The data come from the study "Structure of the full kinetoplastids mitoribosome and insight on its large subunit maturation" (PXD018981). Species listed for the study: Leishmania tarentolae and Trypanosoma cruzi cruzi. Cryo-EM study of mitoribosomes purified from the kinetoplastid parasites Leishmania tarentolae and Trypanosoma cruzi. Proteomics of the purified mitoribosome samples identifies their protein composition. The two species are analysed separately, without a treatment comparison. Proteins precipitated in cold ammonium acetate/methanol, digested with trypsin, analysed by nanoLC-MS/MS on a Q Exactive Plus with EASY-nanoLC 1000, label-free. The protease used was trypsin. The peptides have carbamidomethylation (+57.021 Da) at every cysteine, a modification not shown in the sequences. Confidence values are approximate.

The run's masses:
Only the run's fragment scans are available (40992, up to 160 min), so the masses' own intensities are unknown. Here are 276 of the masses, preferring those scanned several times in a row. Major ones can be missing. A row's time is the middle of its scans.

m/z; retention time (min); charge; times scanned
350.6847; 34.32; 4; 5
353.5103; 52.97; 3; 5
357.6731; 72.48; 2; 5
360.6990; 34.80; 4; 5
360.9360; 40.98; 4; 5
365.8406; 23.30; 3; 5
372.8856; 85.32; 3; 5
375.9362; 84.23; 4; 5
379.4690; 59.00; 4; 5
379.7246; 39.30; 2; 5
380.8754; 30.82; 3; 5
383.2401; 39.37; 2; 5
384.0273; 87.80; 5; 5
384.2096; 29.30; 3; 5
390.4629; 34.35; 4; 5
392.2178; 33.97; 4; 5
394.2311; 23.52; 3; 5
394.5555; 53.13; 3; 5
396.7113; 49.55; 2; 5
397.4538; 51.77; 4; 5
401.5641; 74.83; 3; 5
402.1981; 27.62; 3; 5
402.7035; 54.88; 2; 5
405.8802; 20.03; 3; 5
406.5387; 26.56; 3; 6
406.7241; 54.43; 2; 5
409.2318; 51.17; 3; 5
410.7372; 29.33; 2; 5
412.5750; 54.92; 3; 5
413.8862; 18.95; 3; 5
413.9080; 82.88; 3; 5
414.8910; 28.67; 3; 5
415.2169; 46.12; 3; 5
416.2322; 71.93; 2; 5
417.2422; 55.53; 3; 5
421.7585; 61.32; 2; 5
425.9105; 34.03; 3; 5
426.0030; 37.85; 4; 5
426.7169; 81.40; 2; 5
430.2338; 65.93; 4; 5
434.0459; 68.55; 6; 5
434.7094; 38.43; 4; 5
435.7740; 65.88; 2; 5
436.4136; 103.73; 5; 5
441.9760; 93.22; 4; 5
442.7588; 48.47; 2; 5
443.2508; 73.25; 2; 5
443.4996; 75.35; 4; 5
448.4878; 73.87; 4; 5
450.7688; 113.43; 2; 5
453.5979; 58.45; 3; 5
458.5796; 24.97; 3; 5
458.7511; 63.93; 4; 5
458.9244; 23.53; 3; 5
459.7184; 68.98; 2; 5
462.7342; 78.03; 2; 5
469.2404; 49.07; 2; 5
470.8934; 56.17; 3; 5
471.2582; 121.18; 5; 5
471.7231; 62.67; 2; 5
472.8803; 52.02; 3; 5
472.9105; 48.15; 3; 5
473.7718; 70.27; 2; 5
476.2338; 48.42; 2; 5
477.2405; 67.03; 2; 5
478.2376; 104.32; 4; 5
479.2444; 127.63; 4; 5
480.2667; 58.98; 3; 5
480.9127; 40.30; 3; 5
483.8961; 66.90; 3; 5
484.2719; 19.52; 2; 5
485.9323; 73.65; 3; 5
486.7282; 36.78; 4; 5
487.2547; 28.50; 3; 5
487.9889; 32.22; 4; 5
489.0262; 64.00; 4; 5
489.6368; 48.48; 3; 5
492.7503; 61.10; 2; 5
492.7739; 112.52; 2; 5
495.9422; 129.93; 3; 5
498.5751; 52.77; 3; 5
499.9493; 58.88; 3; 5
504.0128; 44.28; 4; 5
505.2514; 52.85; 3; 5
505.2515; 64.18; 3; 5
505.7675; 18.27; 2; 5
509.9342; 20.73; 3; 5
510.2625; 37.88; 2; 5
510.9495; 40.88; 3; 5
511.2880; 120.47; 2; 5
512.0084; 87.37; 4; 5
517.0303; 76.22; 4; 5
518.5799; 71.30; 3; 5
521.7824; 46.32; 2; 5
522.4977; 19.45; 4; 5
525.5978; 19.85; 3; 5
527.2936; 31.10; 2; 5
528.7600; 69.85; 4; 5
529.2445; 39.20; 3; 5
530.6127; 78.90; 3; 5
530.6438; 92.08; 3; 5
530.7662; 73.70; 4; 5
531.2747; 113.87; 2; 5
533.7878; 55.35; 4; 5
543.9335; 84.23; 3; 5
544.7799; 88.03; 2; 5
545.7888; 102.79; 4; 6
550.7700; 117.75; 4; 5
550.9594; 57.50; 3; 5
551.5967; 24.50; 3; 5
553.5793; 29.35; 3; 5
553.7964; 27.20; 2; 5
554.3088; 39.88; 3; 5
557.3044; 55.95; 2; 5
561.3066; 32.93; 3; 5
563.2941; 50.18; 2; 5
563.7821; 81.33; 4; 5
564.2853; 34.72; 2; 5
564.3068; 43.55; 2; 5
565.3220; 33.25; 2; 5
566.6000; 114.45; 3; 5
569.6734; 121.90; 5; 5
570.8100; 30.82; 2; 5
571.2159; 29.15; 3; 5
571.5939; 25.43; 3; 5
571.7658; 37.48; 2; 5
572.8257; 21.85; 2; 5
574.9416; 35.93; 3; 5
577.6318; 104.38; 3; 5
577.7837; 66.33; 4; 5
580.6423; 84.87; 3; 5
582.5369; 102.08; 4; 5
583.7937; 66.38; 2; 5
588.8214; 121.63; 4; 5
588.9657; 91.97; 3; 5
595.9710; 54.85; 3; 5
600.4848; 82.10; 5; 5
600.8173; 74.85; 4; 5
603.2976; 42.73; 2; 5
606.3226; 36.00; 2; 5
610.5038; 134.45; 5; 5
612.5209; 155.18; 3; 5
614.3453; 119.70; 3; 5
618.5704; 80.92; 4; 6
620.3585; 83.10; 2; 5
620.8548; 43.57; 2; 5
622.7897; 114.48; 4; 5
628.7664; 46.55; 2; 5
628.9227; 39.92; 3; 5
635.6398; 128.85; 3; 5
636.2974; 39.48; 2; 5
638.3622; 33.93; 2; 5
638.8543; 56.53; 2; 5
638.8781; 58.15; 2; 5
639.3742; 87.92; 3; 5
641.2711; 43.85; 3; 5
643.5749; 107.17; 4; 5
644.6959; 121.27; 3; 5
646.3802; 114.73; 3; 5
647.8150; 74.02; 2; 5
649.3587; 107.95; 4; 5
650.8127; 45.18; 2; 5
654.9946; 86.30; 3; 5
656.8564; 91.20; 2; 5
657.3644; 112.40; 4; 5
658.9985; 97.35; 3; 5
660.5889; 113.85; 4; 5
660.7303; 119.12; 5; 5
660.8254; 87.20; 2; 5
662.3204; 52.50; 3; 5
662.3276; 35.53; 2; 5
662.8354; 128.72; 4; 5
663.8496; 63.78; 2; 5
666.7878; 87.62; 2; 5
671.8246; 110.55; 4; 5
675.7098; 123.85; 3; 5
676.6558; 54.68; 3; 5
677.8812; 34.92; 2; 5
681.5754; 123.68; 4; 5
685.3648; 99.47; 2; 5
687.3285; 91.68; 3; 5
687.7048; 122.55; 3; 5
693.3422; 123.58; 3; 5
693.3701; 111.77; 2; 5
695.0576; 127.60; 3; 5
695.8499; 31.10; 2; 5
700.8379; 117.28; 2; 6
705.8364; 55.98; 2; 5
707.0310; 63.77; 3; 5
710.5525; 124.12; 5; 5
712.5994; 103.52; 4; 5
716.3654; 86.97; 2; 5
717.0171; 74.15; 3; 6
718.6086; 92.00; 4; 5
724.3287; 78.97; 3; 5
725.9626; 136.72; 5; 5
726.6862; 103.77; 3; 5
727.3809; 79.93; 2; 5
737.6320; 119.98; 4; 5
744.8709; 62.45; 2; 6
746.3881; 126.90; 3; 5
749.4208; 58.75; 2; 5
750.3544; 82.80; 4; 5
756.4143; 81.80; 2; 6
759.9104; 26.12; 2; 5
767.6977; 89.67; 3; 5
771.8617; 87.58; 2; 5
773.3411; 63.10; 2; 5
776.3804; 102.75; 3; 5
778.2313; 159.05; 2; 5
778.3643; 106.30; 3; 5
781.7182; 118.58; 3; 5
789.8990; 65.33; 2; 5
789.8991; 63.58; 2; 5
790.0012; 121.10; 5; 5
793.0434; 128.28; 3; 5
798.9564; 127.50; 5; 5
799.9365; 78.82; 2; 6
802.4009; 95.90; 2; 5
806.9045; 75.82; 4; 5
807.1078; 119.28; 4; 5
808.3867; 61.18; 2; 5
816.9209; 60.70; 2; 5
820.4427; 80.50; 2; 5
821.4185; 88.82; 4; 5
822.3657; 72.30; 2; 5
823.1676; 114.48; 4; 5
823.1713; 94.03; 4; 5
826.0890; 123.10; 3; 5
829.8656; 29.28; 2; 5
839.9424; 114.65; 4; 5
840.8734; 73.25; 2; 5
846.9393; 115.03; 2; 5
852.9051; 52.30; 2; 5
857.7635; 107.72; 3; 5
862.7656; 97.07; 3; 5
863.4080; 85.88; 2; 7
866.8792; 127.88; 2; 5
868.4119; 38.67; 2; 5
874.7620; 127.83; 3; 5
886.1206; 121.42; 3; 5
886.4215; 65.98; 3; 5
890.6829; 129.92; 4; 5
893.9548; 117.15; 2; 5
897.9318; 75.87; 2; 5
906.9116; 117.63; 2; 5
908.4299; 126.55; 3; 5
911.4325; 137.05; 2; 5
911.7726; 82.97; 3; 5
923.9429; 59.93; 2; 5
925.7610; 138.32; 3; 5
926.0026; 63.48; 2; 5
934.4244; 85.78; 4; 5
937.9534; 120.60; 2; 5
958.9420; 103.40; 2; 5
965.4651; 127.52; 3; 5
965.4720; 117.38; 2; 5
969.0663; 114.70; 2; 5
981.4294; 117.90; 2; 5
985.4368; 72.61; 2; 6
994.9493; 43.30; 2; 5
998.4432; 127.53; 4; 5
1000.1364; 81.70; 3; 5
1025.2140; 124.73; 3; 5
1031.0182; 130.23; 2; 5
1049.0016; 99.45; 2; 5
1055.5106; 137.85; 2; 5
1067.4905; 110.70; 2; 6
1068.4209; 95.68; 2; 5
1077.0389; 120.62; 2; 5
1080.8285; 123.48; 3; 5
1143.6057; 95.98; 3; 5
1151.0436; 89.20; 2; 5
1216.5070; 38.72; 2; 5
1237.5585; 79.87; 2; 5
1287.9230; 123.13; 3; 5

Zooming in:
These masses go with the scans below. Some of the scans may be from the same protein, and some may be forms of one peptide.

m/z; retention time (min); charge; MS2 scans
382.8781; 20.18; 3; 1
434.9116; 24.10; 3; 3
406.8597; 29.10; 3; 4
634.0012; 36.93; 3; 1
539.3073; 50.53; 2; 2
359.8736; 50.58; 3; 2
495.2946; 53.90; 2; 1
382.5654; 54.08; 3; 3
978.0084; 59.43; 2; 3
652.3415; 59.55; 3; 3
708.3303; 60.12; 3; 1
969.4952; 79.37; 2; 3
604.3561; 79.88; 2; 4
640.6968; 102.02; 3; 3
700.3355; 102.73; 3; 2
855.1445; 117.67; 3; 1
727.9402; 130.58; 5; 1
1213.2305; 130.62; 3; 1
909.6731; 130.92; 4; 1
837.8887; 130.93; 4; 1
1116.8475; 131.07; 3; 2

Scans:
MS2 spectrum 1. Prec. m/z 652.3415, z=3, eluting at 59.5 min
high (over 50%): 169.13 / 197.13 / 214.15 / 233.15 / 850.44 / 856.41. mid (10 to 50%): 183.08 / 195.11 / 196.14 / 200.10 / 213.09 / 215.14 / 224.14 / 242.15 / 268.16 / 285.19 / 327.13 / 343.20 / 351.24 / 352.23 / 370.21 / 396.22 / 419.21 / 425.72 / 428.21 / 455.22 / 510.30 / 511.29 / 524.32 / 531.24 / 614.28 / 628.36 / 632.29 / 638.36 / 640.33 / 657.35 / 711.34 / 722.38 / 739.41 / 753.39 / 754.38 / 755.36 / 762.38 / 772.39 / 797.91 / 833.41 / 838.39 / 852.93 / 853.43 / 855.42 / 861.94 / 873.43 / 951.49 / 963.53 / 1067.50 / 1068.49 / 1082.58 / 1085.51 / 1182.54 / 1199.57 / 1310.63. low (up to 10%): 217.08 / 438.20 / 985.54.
Proposed sequence: QIKGTEDTPDNKPVAQIT (prob. 99%)
Interpreted peaks: 233.15 y2+, 197.13 internal PV, 214.15 a2+, 169.13 internal PV-CO, 856.41 b8-NH3+, 855.42 b8-H2O+, 873.43 b8+, 396.22 internal PVAQ, 268.16 internal PVA, 200.10 internal AQ, 755.36 b7-NH3+, 242.15 b2+, 772.39 b7+, 455.22 internal PDNK, 754.38 b7-H2O+, 853.43 b16-NH3++, 213.09 internal PD, 1082.58 y10+, 224.14 b2-H2O+, 861.94 b16++, 852.93 b16-H2O++, 327.13 internal PDN, 640.33 b6-NH3+, 797.91 b15++, 215.14 y2-H2O+, 510.30 b5-H2O+, 1085.51 b10+, 352.23 b3-H2O+, 753.39 b14-H2O++, 1310.63 b12-NH3+, 762.38 b14++, 1182.54 b11-NH3+, 1067.50 b10-H2O+, 343.20 y3-H2O+, 511.29 b5-NH3+, 657.35 b6+, 628.36 y6+, 428.21 b8-H2O++, 1068.49 b10-NH3+, 985.54 y9+, 217.08 internal DT

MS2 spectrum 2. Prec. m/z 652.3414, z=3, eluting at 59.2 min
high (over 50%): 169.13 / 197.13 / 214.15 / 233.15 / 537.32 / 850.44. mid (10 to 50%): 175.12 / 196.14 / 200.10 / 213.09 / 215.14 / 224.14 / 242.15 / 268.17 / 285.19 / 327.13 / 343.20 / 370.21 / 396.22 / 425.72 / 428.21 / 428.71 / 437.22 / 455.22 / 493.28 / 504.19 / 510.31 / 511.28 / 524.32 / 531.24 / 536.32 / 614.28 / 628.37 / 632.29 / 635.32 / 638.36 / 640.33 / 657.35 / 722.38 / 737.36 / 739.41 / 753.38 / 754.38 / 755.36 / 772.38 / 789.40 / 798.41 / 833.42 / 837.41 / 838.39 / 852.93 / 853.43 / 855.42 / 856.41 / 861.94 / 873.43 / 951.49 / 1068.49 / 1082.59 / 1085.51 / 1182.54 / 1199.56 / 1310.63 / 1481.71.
Same precursor as scan 1 and at about the same time. Shared peaks include scan 1's b6+, b7+, b8+, b10+, b16++, y2+, y6+ and y10+.
Proposed sequence: QIKGTEDTPDNKPVAQIT (prob. 90%)
Interpreted peaks: 233.15 y2+, 214.15 a2+, 197.13 internal PV, 169.13 internal PV-CO, 873.43 b8+, 396.22 internal PVAQ, 855.42 b8-H2O+, 755.36 b7-NH3+, 856.41 b8-NH3+, 200.10 internal AQ, 268.17 internal PVA, 853.43 b16-NH3++, 754.38 b7-H2O+, 772.38 b7+, 242.15 b2+, 213.09 internal PD, 455.22 internal PDNK, 215.14 y2-H2O+, 1199.56 b11+, 1082.59 y10+, 428.21 b8-H2O++, 224.14 b2-H2O+, 852.93 b16-H2O++, 657.35 b6+, 640.33 b6-NH3+, 861.94 b16++, 343.20 y3-H2O+, 789.40 b15-NH3++, 1068.49 b10-NH3+, 753.38 b14-H2O++, 1310.63 b12-NH3+, 428.71 b8-NH3++, 510.31 b5-H2O+, 1085.51 b10+, 327.13 internal PDN, 437.22 b8++, 511.28 b5-NH3+, 628.37 y6+, 1182.54 b11-NH3+

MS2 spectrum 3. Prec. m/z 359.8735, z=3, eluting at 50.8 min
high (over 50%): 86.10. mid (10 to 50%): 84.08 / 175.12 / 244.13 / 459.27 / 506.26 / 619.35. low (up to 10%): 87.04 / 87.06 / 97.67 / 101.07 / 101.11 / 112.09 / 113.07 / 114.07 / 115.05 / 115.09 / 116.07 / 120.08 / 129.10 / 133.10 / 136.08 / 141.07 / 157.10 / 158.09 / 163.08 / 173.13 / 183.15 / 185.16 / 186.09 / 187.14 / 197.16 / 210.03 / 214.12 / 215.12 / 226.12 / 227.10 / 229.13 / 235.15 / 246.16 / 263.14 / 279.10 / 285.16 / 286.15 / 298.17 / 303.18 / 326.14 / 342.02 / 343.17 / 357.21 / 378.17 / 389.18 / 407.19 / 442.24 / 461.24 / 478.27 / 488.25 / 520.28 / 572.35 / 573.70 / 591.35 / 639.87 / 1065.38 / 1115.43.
Proposed sequence: KDYVIVGGAR (prob. 99%)
Interpreted peaks: 86.10 Imm-L/I, 84.08 Imm-K-NH3, 459.27 y5+, 244.13 b2+, 506.26 b4+, 175.12 y1+, 619.35 b5+, 129.10 internal VG-CO, 158.09 y1-NH3+, 303.18 y3+, 591.35 a5+, 407.19 b3+, 478.27 a4+, 226.12 b2-H2O+, 279.10 internal DY, 286.15 y3-NH3+, 378.17 internal DYV, 246.16 y2+, 263.14 internal YV, 136.08 Imm-Y, 488.25 b4-H2O+, 229.13 y2-NH3+, 389.18 b3-H2O+, 186.09 internal GGA, 101.11 a1+, 112.09 Imm-R-NH3, 442.24 y5-NH3+, 214.12 internal VGG, 235.15 internal YV-CO, 227.10 b2-NH3+, 115.05 internal GG, 572.35 y6+, 157.10 internal VG, 87.06 internal GG-CO, 285.16 internal VGGA

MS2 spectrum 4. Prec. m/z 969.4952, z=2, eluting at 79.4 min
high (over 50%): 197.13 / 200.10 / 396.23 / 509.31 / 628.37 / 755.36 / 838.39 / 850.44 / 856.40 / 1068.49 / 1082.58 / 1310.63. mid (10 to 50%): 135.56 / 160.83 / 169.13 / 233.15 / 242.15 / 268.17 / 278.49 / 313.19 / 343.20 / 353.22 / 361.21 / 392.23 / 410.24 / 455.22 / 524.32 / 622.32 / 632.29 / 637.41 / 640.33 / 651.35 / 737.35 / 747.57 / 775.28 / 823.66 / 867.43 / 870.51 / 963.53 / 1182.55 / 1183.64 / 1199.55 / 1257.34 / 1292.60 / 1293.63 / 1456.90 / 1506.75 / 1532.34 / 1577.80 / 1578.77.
Compared with scan 2, this peptide measures about 17.03 Da lighter. Shared peaks include that scan's y2+, y6+ and y10+. Shifted by that mass: scan 2's b6+ to 640.33, b7+ to 755.36, b8+ to 856.40, b10+ to 1068.49.
Proposed sequence: [Gln->pyro-Glu]-QIKGTEDTPDNKPVAQIT (prob. 99%)
Interpreted peaks: 628.37 y6+, 1082.58 y10+, 755.36 b7+, 1310.63 b12+, 200.10 internal AQ, 396.23 internal PVAQ, 509.31 internal PVAQI, 838.39 b8-H2O+, 856.40 b8+, 197.13 a2+, 1068.49 b10+, 242.15 internal QI, 870.51 y8+, 1183.64 y11+, 313.19 internal AQI, 640.33 b6+, 455.22 internal PDNK, 410.24 b4+, 1577.80 b15+, 233.15 y2+, 1506.75 b14+, 268.17 internal PVA, 1292.60 b12-H2O+, 361.21 y3+, 622.32 b6-H2O+, 353.22 b3+, 737.35 b7-H2O+, 343.20 y3-H2O+, 392.23 b4-H2O+

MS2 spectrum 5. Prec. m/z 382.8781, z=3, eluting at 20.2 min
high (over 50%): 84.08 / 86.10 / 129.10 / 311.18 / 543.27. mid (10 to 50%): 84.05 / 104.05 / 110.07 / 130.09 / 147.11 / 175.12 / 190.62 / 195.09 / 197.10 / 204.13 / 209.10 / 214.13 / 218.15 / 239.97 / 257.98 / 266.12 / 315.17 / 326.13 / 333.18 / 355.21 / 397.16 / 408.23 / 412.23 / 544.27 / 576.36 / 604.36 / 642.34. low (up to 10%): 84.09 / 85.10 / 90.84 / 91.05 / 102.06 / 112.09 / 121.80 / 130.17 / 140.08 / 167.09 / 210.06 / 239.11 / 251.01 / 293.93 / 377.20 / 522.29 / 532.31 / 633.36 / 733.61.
Proposed sequence: GRPPPVMGHAK (prob. 99%)
Interpreted peaks: 84.08 Imm-K-NH3, 311.18 b3+, 129.10 y1-H2O+, 543.27 y5+, 110.07 Imm-H, 326.13 internal MGH, 104.05 Imm-M, 412.23 y4+, 642.34 y6+, 214.13 b2+, 604.36 b6+, 397.16 internal MGHA, 130.09 y1-NH3+, 408.23 b4+, 197.10 b2-NH3+, 218.15 y2+, 355.21 y3+, 147.11 y1+, 576.36 a6+, 266.12 internal GHA, 112.09 Imm-R-NH3, 377.20 parent-NH3+++

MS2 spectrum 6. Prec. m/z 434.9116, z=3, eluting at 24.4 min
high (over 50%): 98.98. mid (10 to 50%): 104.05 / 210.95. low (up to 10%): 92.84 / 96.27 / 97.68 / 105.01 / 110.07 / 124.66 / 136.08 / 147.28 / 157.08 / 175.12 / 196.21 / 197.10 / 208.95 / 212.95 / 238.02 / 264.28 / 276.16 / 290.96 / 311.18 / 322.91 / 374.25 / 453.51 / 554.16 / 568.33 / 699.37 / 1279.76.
Compared with scan 5, the neutral mass is about 156.10 Da heavier. Shared peaks include that scan's b3+. Moved by the same mass: that scan's y2+ to 374.25 (y3+ here), y4+ to 568.33 (y5+ here), y5+ to 699.37 (y6+ here).
Proposed sequence: GRPPPVMGHAKR (prob. 90%)
Interpreted peaks: 104.05 Imm-M, 568.33 y5+, 699.37 y6+, 311.18 b3+, 110.07 Imm-H, 374.25 y3+, 197.10 b2-NH3+, 175.12 y1+, 276.16 y5-NH3++

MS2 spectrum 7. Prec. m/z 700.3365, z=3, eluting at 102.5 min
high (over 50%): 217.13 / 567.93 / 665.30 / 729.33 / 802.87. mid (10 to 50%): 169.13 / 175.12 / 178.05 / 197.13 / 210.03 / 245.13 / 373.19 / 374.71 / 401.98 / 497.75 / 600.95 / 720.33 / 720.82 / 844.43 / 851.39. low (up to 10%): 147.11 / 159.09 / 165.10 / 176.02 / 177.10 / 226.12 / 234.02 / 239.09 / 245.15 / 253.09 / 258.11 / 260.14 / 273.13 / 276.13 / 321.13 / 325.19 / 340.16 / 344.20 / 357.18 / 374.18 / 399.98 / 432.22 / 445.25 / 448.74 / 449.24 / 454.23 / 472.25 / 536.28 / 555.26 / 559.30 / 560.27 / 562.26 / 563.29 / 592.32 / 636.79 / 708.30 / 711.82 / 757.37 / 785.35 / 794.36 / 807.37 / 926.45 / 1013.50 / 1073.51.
Proposed sequence: no reliable match
Part of the spectrum fits: MKNWPVQEVPQNFKFTHEQHFK, charge 4, m/z 700.60; its peaks: 147.11 y1+, 260.14 b2+, 374.18 b3+, 559.30 y4+, 560.27 b4+, 926.45 y7+, 1073.51 y8+

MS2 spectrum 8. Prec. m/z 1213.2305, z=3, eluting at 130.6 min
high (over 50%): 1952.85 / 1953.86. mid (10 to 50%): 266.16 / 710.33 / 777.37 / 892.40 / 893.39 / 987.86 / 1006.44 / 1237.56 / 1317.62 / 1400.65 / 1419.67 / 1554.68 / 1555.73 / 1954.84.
Proposed sequence: MRFAGVDDNPTITHKPWDTSEPLMADYGWER as its M+2 isotope (prob. 90%)
Interpreted peaks: 1953.86 y16+ iso1, 1952.85 y16+, 710.33 y5+, 1237.56 y10+, 1317.62 b12+, 266.16 internal HK, 892.40 b8+, 777.37 b7+, 1554.68 y13+, 1555.73 b14+, 1006.44 b9+, 1400.65 b13-H2O+

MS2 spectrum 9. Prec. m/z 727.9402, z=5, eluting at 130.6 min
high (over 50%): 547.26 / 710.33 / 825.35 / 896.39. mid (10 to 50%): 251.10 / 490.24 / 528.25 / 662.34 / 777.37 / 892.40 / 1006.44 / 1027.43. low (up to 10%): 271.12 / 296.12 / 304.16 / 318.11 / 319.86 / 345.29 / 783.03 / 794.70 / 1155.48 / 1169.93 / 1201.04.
Proposed sequence: MRFAGVDDNPTITHKPWDTSEPLMADYGWER (prob. 90%)
Interpreted peaks: 547.26 y4+, 710.33 y5+, 825.35 y6+, 896.39 y7+, 1027.43 y8+, 1006.44 b9+, 892.40 b8+, 490.24 y3+, 528.25 internal PLMAD, 777.37 b7+, 662.34 b6+, 304.16 y2+, 318.11 internal MAD, 271.12 b2-NH3+

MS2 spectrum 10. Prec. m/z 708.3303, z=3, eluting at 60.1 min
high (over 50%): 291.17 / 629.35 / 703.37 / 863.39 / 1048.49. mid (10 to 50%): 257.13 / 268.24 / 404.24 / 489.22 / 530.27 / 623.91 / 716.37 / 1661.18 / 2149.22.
Proposed sequence: MREIVSCQAGQCGNQIGSK (prob. 90%)
Interpreted peaks: 291.17 y3+, 863.39 y8+, 629.35 b5+, 703.37 y7+, 1048.49 y10+, 716.37 b6+, 530.27 b4+, 404.24 y4+, 257.13 b4-NH3++

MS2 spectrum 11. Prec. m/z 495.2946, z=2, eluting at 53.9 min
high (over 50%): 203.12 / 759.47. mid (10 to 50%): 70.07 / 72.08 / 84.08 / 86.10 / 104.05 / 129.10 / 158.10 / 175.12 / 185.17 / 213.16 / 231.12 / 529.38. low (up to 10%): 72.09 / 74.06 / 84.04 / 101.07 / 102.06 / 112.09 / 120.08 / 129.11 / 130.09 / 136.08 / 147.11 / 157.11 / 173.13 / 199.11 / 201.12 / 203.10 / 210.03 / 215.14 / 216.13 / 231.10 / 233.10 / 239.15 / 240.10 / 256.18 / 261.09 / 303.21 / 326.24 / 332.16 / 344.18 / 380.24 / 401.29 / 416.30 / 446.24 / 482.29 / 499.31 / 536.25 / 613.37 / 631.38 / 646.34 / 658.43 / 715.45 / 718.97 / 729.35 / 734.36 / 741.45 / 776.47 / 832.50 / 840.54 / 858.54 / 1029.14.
Proposed sequence: MVTELIRK (prob. 99%)
Interpreted peaks: 203.12 a2+, 759.47 y6+, 104.05 Imm-M, 86.10 Imm-L/I, 72.08 Imm-V, 129.10 y1-H2O+, 231.12 b2+, 84.08 Imm-K-NH3, 529.38 y4+, 658.43 y5+, 858.54 y7+, 74.06 Imm-T, 416.30 y3+, 112.09 Imm-R-NH3, 203.10 internal TE-CO, 332.16 b3+, 303.21 y2+, 231.10 internal TE, 102.06 Imm-E, 84.04 Imm-E-H2O, 147.11 y1+, 380.24 y6++, 173.13 internal VT-CO, 344.18 internal TEL, 201.12 internal VT, 130.09 y1-NH3+, 840.54 y7-H2O+, 129.11 Imm-R

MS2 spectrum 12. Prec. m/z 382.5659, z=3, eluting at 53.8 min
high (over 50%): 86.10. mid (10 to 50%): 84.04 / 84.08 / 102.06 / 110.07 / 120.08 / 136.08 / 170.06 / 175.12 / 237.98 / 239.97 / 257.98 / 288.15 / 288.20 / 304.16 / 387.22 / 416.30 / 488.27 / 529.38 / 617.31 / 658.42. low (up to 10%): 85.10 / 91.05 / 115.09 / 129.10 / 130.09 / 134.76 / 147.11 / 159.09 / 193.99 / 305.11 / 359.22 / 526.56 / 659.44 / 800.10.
Against scan 11, this peptide measures about 156.10 Da heavier. Recurring here: scan 11's y1+, y3+, y4+ and y5+. Shifted by that mass: that scan's b2+ to 387.22 (b3+ here), b3+ to 488.27 (b4+ here).
Proposed sequence: RMVTELIRK (prob. 99%)
Interpreted peaks: 86.10 Imm-L/I, 102.06 Imm-E, 84.08 Imm-K-NH3, 84.04 Imm-E-H2O, 416.30 y3+, 387.22 b3+, 529.38 y4+, 288.15 b2+, 617.31 b5+, 488.27 b4+, 658.42 y5+, 147.11 y1+, 359.22 a3+, 130.09 y1-NH3+, 129.10 y1-H2O+

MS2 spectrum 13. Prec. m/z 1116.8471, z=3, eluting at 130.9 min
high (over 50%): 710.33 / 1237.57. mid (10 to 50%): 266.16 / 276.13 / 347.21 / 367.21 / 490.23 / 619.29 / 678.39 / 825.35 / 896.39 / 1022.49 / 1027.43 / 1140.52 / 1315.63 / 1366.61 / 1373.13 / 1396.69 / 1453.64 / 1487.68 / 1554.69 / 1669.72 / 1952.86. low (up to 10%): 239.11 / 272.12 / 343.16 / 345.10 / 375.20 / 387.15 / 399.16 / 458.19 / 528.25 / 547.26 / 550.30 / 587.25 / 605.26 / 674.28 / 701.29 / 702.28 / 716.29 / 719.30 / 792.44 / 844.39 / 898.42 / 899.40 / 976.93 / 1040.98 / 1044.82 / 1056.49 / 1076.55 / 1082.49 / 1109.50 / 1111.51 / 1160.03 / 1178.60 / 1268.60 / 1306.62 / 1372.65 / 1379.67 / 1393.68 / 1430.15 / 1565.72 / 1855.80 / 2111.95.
Relative to scan 9, this peptide measures about 287.15 Da lighter. The peaks in common include scan 9's y4+, y5+, y6+, y7+ and y8+. Moved by the same mass: scan 9's b6+ to 375.20 (b4+ here), b7+ to 490.23 (b5+ here), b8+ to 605.26 (b6+ here), b9+ to 719.30 (b7+ here).
Proposed sequence: FAGVDDNPTITHKPWDTSEPLMADYGWER (prob. 99%)
Interpreted peaks: 1237.57 y10+, 710.33 y5+, 1952.86 y16+, 276.13 b3+, 347.21 a4+, 1027.43 y8+, 1554.69 y13+, 896.39 y7+, 678.39 internal PTITHK, 1315.63 y22++, 1453.64 y12+, 825.35 y6+, 1487.68 y25++, 619.29 y10++, 1396.69 b13+, 266.16 internal HK, 1366.61 y11+, 490.23 b5+, 1669.72 y14+, 1140.52 y9+, 367.21 internal THK, 375.20 b4+, 1160.03 y19++, 719.30 b7+, 547.26 y4+, 1372.65 y23++, 1056.49 b19++, 702.28 b7-NH3+, 1040.98 y17++, 239.11 internal TH, 399.16 internal PWD, 605.26 b6+, 976.93 y16++, 587.25 b6-H2O+, 387.15 internal GVDD, 1430.15 b26++, 345.10 internal DDN, 716.29 internal PWDTSE, 343.16 internal AGVD, 1306.62 y22-H2O++, 2111.95 b19+, 1268.60 b12+, 272.12 internal GVD, 550.30 internal PTITH, 1109.50 y18++, 1565.72 y27++, 1855.80 y15+, 1379.67 b13-NH3+, 899.40 b9-H2O+, 701.29 b7-H2O+

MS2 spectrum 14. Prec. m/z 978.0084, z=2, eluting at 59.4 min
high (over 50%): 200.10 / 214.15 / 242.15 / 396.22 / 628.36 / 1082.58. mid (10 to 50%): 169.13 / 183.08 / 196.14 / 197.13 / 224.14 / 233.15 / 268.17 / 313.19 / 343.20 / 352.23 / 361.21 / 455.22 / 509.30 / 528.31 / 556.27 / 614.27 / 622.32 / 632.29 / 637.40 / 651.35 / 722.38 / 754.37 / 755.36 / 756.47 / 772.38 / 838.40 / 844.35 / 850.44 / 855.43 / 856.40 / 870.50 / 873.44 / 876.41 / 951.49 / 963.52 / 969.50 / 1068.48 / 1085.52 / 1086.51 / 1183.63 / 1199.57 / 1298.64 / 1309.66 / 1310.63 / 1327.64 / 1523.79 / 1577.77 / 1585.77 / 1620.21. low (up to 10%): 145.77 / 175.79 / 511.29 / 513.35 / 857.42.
Same neutral mass as scan 2, at another charge and at about the same time. The peaks in common include scan 2's b2+, b7+, b8+, b10+, b11+, y2+, y6+ and y10+.
Proposed sequence: QIKGTEDTPDNKPVAQIT (prob. 99%)
Interpreted peaks: 214.15 a2+, 628.36 y6+, 200.10 internal AQ, 242.15 b2+, 1082.58 y10+, 396.22 internal PVAQ, 197.13 internal PV, 870.50 y8+, 509.30 internal PVAQI, 169.13 internal PV-CO, 755.36 b7-NH3+, 1585.77 y15+, 1327.64 b12+, 1183.63 y11+, 855.43 b8-H2O+, 772.38 b7+, 1310.63 b12-NH3+, 313.19 internal AQI, 224.14 b2-H2O+, 268.17 internal PVA, 856.40 b8-NH3+, 455.22 internal PDNK, 873.44 b8+, 352.23 b3-H2O+, 1577.77 b15-NH3+, 1199.57 b11+, 1068.48 b10-NH3+, 233.15 y2+, 756.47 y7+, 969.50 parent-NH3++, 1523.79 b14+, 1085.52 b10+, 754.37 b7-H2O+, 1298.64 y12+, 651.35 internal PDNKPV, 343.20 y3-H2O+, 361.21 y3+, 528.31 b5+, 511.29 b5-NH3+

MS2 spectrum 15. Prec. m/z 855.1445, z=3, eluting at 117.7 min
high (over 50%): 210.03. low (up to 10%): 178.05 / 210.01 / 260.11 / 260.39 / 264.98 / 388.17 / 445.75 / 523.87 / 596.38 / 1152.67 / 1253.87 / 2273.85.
Proposed sequence: VCQVGPVVTLTINRPTQLNALNR (prob. 60%)
Interpreted peaks: 388.17 b3+, 260.11 b2+, 1152.67 y21++

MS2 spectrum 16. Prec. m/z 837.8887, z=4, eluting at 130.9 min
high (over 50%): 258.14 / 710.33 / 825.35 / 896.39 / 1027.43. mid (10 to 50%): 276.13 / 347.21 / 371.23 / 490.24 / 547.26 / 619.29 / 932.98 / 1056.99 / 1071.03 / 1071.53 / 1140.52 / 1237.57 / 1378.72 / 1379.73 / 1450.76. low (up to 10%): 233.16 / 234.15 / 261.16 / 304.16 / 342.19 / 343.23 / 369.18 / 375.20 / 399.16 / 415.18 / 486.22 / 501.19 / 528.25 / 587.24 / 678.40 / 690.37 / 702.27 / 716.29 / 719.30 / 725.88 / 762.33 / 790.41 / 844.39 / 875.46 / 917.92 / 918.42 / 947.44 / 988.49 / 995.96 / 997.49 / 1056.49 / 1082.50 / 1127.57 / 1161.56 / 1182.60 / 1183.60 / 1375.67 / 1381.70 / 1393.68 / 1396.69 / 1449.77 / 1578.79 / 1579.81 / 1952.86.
The same neutral mass as scan 13, at another charge and at about the same time. Recurring here: scan 13's y5+, y6+, y7+, y8+, y9+, y10+, y10++ and y16+.
Proposed sequence: FAGVDDNPTITHKPWDTSEPLMADYGWER (prob. 90%)
Interpreted peaks: 896.39 y7+, 1027.43 y8+, 710.33 y5+, 825.35 y6+, 547.26 y4+, 1237.57 y10+, 276.13 b3+, 1140.52 y9+, 619.29 y10++, 1056.99 b19++ iso1, 528.25 internal PLMAD, 1056.49 b19++, 1161.56 b21++, 375.20 b4+, 304.16 y2+, 415.18 internal TSEP, 342.19 internal PLM, 678.40 internal PTITHK, 716.29 internal PWDTSE, 399.16 internal PWD, 719.30 b7+, 1396.69 b13+, 702.27 b7-NH3+, 587.24 b6-H2O+, 1952.86 y16+

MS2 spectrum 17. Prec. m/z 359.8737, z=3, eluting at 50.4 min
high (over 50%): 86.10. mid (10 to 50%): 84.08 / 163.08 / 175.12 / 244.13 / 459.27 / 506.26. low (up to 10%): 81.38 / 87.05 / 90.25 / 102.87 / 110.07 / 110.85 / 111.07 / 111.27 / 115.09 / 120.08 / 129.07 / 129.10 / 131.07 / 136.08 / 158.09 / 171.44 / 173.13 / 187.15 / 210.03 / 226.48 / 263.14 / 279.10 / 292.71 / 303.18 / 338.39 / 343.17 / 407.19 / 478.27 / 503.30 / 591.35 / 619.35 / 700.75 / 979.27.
Same precursor as scan 3 and at about the same time. Shared peaks include scan 3's b2+, b3+, b4+, b5+, y1+, y3+ and y5+.
Proposed sequence: KDYVIVGGAR (prob. 99%)
Interpreted peaks: 86.10 Imm-L/I, 84.08 Imm-K-NH3, 459.27 y5+, 506.26 b4+, 175.12 y1+, 244.13 b2+, 619.35 b5+, 158.09 y1-NH3+, 478.27 a4+, 343.17 y4-NH3+, 591.35 a5+, 407.19 b3+, 303.18 y3+, 136.08 Imm-Y, 263.14 internal YV, 129.07 internal GA

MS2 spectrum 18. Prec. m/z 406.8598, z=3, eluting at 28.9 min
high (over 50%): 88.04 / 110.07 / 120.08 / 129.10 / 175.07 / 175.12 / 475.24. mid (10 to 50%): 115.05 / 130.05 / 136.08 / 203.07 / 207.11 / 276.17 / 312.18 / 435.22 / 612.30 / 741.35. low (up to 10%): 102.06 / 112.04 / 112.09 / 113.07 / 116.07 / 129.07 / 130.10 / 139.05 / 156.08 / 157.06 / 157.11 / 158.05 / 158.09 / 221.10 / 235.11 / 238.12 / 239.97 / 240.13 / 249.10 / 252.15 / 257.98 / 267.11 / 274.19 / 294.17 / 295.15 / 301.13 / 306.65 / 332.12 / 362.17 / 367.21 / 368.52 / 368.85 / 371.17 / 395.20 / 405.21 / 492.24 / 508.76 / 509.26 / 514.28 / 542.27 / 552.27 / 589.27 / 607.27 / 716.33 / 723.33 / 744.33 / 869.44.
Proposed sequence: [Gln->pyro-Glu]-QAFREEYHR (prob. 30%)
Interpreted peaks: 120.08 Imm-F, 175.12 y1+, 475.24 y3+, 110.07 Imm-H, 312.18 y2+, 136.08 Imm-Y, 112.09 Imm-R-NH3, 102.06 Imm-E, 295.15 y2-NH3+, 158.09 y1-NH3+, 112.04 b1+, 294.17 y2-H2O+, 238.12 y3++, 744.33 b6+, 157.11 y1-H2O+

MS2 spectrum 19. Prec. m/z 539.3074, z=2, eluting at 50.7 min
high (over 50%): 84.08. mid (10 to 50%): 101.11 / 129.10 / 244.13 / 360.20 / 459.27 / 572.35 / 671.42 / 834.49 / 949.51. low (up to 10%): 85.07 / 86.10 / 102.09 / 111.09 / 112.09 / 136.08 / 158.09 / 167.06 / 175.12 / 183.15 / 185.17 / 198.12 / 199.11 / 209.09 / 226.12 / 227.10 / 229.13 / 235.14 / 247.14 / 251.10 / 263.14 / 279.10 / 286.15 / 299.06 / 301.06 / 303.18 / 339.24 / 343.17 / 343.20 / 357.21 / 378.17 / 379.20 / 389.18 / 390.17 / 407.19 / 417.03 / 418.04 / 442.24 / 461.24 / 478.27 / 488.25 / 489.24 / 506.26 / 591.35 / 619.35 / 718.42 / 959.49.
The same neutral mass as scan 17, at another charge and at about the same time. Recurring here: that scan's b2+, b3+, b4+, b5+, y1+, y3+ and y5+.
Proposed sequence: KDYVIVGGAR (prob. 99%)
Interpreted peaks: 84.08 Imm-K-NH3, 572.35 y6+, 949.51 y9+, 834.49 y8+, 459.27 y5+, 671.42 y7+, 360.20 y4+, 244.13 b2+, 101.11 a1+, 226.12 b2-H2O+, 175.12 y1+, 227.10 b2-NH3+, 506.26 b4+, 390.17 b3-NH3+, 478.27 a4+, 407.19 b3+, 136.08 Imm-Y, 235.14 internal YV-CO, 279.10 internal DY, 389.18 b3-H2O+, 378.17 internal DYV, 591.35 a5+, 263.14 internal YV, 86.10 Imm-L/I, 619.35 b5+, 442.24 y5-NH3+, 158.09 y1-NH3+, 488.25 b4-H2O+, 286.15 y3-NH3+, 251.10 internal DY-CO, 379.20 a3+, 112.09 Imm-R-NH3, 489.24 b4-NH3+, 303.18 y3+, 718.42 b6+, 229.13 y2-NH3+

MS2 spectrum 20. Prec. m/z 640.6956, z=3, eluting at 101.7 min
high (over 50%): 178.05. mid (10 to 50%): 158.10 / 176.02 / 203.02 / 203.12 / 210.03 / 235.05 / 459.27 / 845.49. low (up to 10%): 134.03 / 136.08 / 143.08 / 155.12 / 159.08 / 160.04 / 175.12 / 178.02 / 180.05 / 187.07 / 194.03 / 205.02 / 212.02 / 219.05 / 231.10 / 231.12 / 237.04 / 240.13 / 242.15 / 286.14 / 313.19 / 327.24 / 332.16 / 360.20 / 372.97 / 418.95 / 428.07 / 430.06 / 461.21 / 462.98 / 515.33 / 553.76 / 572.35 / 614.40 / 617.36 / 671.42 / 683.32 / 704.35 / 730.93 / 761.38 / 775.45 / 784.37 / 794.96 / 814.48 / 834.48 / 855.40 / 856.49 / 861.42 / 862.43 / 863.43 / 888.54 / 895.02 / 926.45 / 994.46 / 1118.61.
Relative to scan 19, the neutral mass is about 842.46 Da heavier. The peaks in common include scan 19's y1+, y4+, y5+, y6+, y7+ and y8+.
Proposed sequence: MVTELIRKDYVIVGGAR (prob. 99%)
Interpreted peaks: 203.12 a2+, 845.49 y15++, 459.27 y5+, 231.12 b2+, 572.35 y6+, 175.12 y1+, 360.20 y4+, 834.48 y8+, 136.08 Imm-Y, 895.02 y16++, 671.42 y7+, 794.96 y14++, 332.16 b3+, 617.36 y11++, 461.21 b4+

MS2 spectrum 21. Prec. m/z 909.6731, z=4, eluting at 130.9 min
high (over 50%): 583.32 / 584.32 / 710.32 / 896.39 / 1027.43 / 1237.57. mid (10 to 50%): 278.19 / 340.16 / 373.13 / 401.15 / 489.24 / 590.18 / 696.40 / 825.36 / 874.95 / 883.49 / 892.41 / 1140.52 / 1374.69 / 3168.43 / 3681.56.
Same neutral mass as scan 9, in a different charge state and at about the same time. Recurring here: that scan's b8+, y5+, y6+, y7+ and y8+.
Proposed sequence: MRFAGVDDNPTITHKPWDTSEPLMADYGWER (prob. 60%)
Interpreted peaks: 1027.43 y8+, 1237.57 y10+, 896.39 y7+, 710.32 y5+, 825.36 y6+, 892.41 b8+, 1140.52 y9+, 489.24 b4-NH3+

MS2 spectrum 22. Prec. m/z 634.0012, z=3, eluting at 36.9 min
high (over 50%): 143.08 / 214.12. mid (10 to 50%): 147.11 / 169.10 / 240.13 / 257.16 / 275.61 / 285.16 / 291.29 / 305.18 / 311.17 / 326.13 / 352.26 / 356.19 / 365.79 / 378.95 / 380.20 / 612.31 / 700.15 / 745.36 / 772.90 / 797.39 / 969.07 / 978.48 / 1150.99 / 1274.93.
Proposed sequence: no reliable match

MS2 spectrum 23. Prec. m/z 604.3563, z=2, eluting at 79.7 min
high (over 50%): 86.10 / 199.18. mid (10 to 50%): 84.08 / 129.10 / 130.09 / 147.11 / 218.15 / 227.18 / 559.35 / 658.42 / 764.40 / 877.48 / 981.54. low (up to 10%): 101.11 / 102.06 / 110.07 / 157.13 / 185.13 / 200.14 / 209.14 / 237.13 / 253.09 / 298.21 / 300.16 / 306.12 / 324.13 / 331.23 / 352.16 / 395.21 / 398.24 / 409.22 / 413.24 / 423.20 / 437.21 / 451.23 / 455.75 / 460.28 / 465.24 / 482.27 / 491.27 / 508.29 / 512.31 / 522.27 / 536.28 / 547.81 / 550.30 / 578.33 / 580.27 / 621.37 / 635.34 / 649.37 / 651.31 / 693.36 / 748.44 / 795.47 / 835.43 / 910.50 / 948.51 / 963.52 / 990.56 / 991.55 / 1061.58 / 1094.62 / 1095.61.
Proposed sequence: ILADHVVELAK (prob. 99%)
Interpreted peaks: 86.10 Imm-L/I, 199.18 a2+, 147.11 y1+, 227.18 b2+, 981.54 y9+, 129.10 y1-H2O+, 218.15 y2+, 84.08 Imm-K-NH3, 130.09 y1-NH3+, 877.48 b8+, 658.42 y6+, 559.35 y5+, 795.47 y7+, 649.37 b6+, 331.23 y3+, 910.50 y8+, 423.20 internal ADHV, 547.81 y10++, 110.07 Imm-H, 990.56 b9+, 550.30 b5+, 324.13 internal ADH, 491.27 y9++, 460.28 y4+, 748.44 b7+, 1094.62 y10+, 200.14 y2-H2O+, 398.24 y7++, 298.21 b3+, 352.16 internal DHV, 253.09 internal DH, 455.75 y8++, 437.21 internal LADH, 465.24 internal HVVE, 237.13 internal HV, 300.16 internal LAD, 157.13 internal LA-CO, 621.37 a6+, 413.24 b4+, 185.13 internal LA, 101.11 Imm-K, 963.52 y9-H2O+, 451.23 internal DHVV, 209.14 internal HV-CO, 102.06 Imm-E, 482.27 y9-H2O++

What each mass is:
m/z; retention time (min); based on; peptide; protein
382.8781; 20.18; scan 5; GRPPPVMGHAK; 50s ribosomal protein L17, putative (A0A640KIQ7)
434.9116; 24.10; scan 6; GRPPPVMGHAKR; 50s ribosomal protein L17, putative (A0A640KIQ7)
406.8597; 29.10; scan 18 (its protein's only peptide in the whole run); [Gln->pyro-Glu]-QAFREEYHR (only a guess); Cilia- and flagella-associated protein 206 (A0A7J6YGL3), if the peptide is right (rests on one peptide)
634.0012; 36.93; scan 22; unknown; -
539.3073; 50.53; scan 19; KDYVIVGGAR; 50s ribosomal protein L17, putative (A0A640KIQ7)
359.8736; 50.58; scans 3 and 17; KDYVIVGGAR; 50s ribosomal protein L17, putative (A0A640KIQ7)
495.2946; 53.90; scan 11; MVTELIRK; 50s ribosomal protein L17, putative (A0A640KIQ7)
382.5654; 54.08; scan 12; RMVTELIRK; 50s ribosomal protein L17, putative (A0A640KIQ7)
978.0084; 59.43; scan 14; QIKGTEDTPDNKPVAQIT; Large ribosomal subunit protein uL23m (A0A640KI00)
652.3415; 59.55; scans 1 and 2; QIKGTEDTPDNKPVAQIT; Large ribosomal subunit protein uL23m (A0A640KI00)
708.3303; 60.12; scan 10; MREIVSCQAGQCGNQIGSK; Beta tubulin (A0A640KQN0)
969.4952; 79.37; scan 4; [Gln->pyro-Glu]-QIKGTEDTPDNKPVAQIT; Large ribosomal subunit protein uL23m (A0A640KI00)
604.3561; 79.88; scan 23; ILADHVVELAK; 50s ribosomal protein L17, putative (A0A640KIQ7)
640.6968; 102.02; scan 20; MVTELIRKDYVIVGGAR; 50s ribosomal protein L17, putative (A0A640KIQ7)
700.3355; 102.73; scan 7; unknown; -
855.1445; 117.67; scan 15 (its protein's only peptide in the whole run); VCQVGPVVTLTINRPTQLNALNR (uncertain); Enoyl-coA hydratase/isomerase-like protein (A0A640KM12), if the peptide is right (rests on one peptide)
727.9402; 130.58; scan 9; MRFAGVDDNPTITHKPWDTSEPLMADYGWER; 50s ribosomal protein L17, putative (A0A640KIQ7)
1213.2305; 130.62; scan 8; MRFAGVDDNPTITHKPWDTSEPLMADYGWER as its M+2 isotope; 50s ribosomal protein L17, putative (A0A640KIQ7)
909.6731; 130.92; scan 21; MRFAGVDDNPTITHKPWDTSEPLMADYGWER (uncertain); 50s ribosomal protein L17, putative (A0A640KIQ7), if the peptide is right
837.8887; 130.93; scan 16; FAGVDDNPTITHKPWDTSEPLMADYGWER; 50s ribosomal protein L17, putative (A0A640KIQ7)
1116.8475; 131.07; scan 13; FAGVDDNPTITHKPWDTSEPLMADYGWER; 50s ribosomal protein L17, putative (A0A640KIQ7)

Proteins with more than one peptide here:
- Scans 3, 5, 6, 8, 9, 11, 12, 13, 16, 17, 19, 20 and 23: 9 peptides of 50s ribosomal protein L17, putative (LtaPh_1601600, A0A640KIQ7). These scans cover residues 91-133, 153-170 and 176-186 of its 386 residues. Scan 21 may belong here too.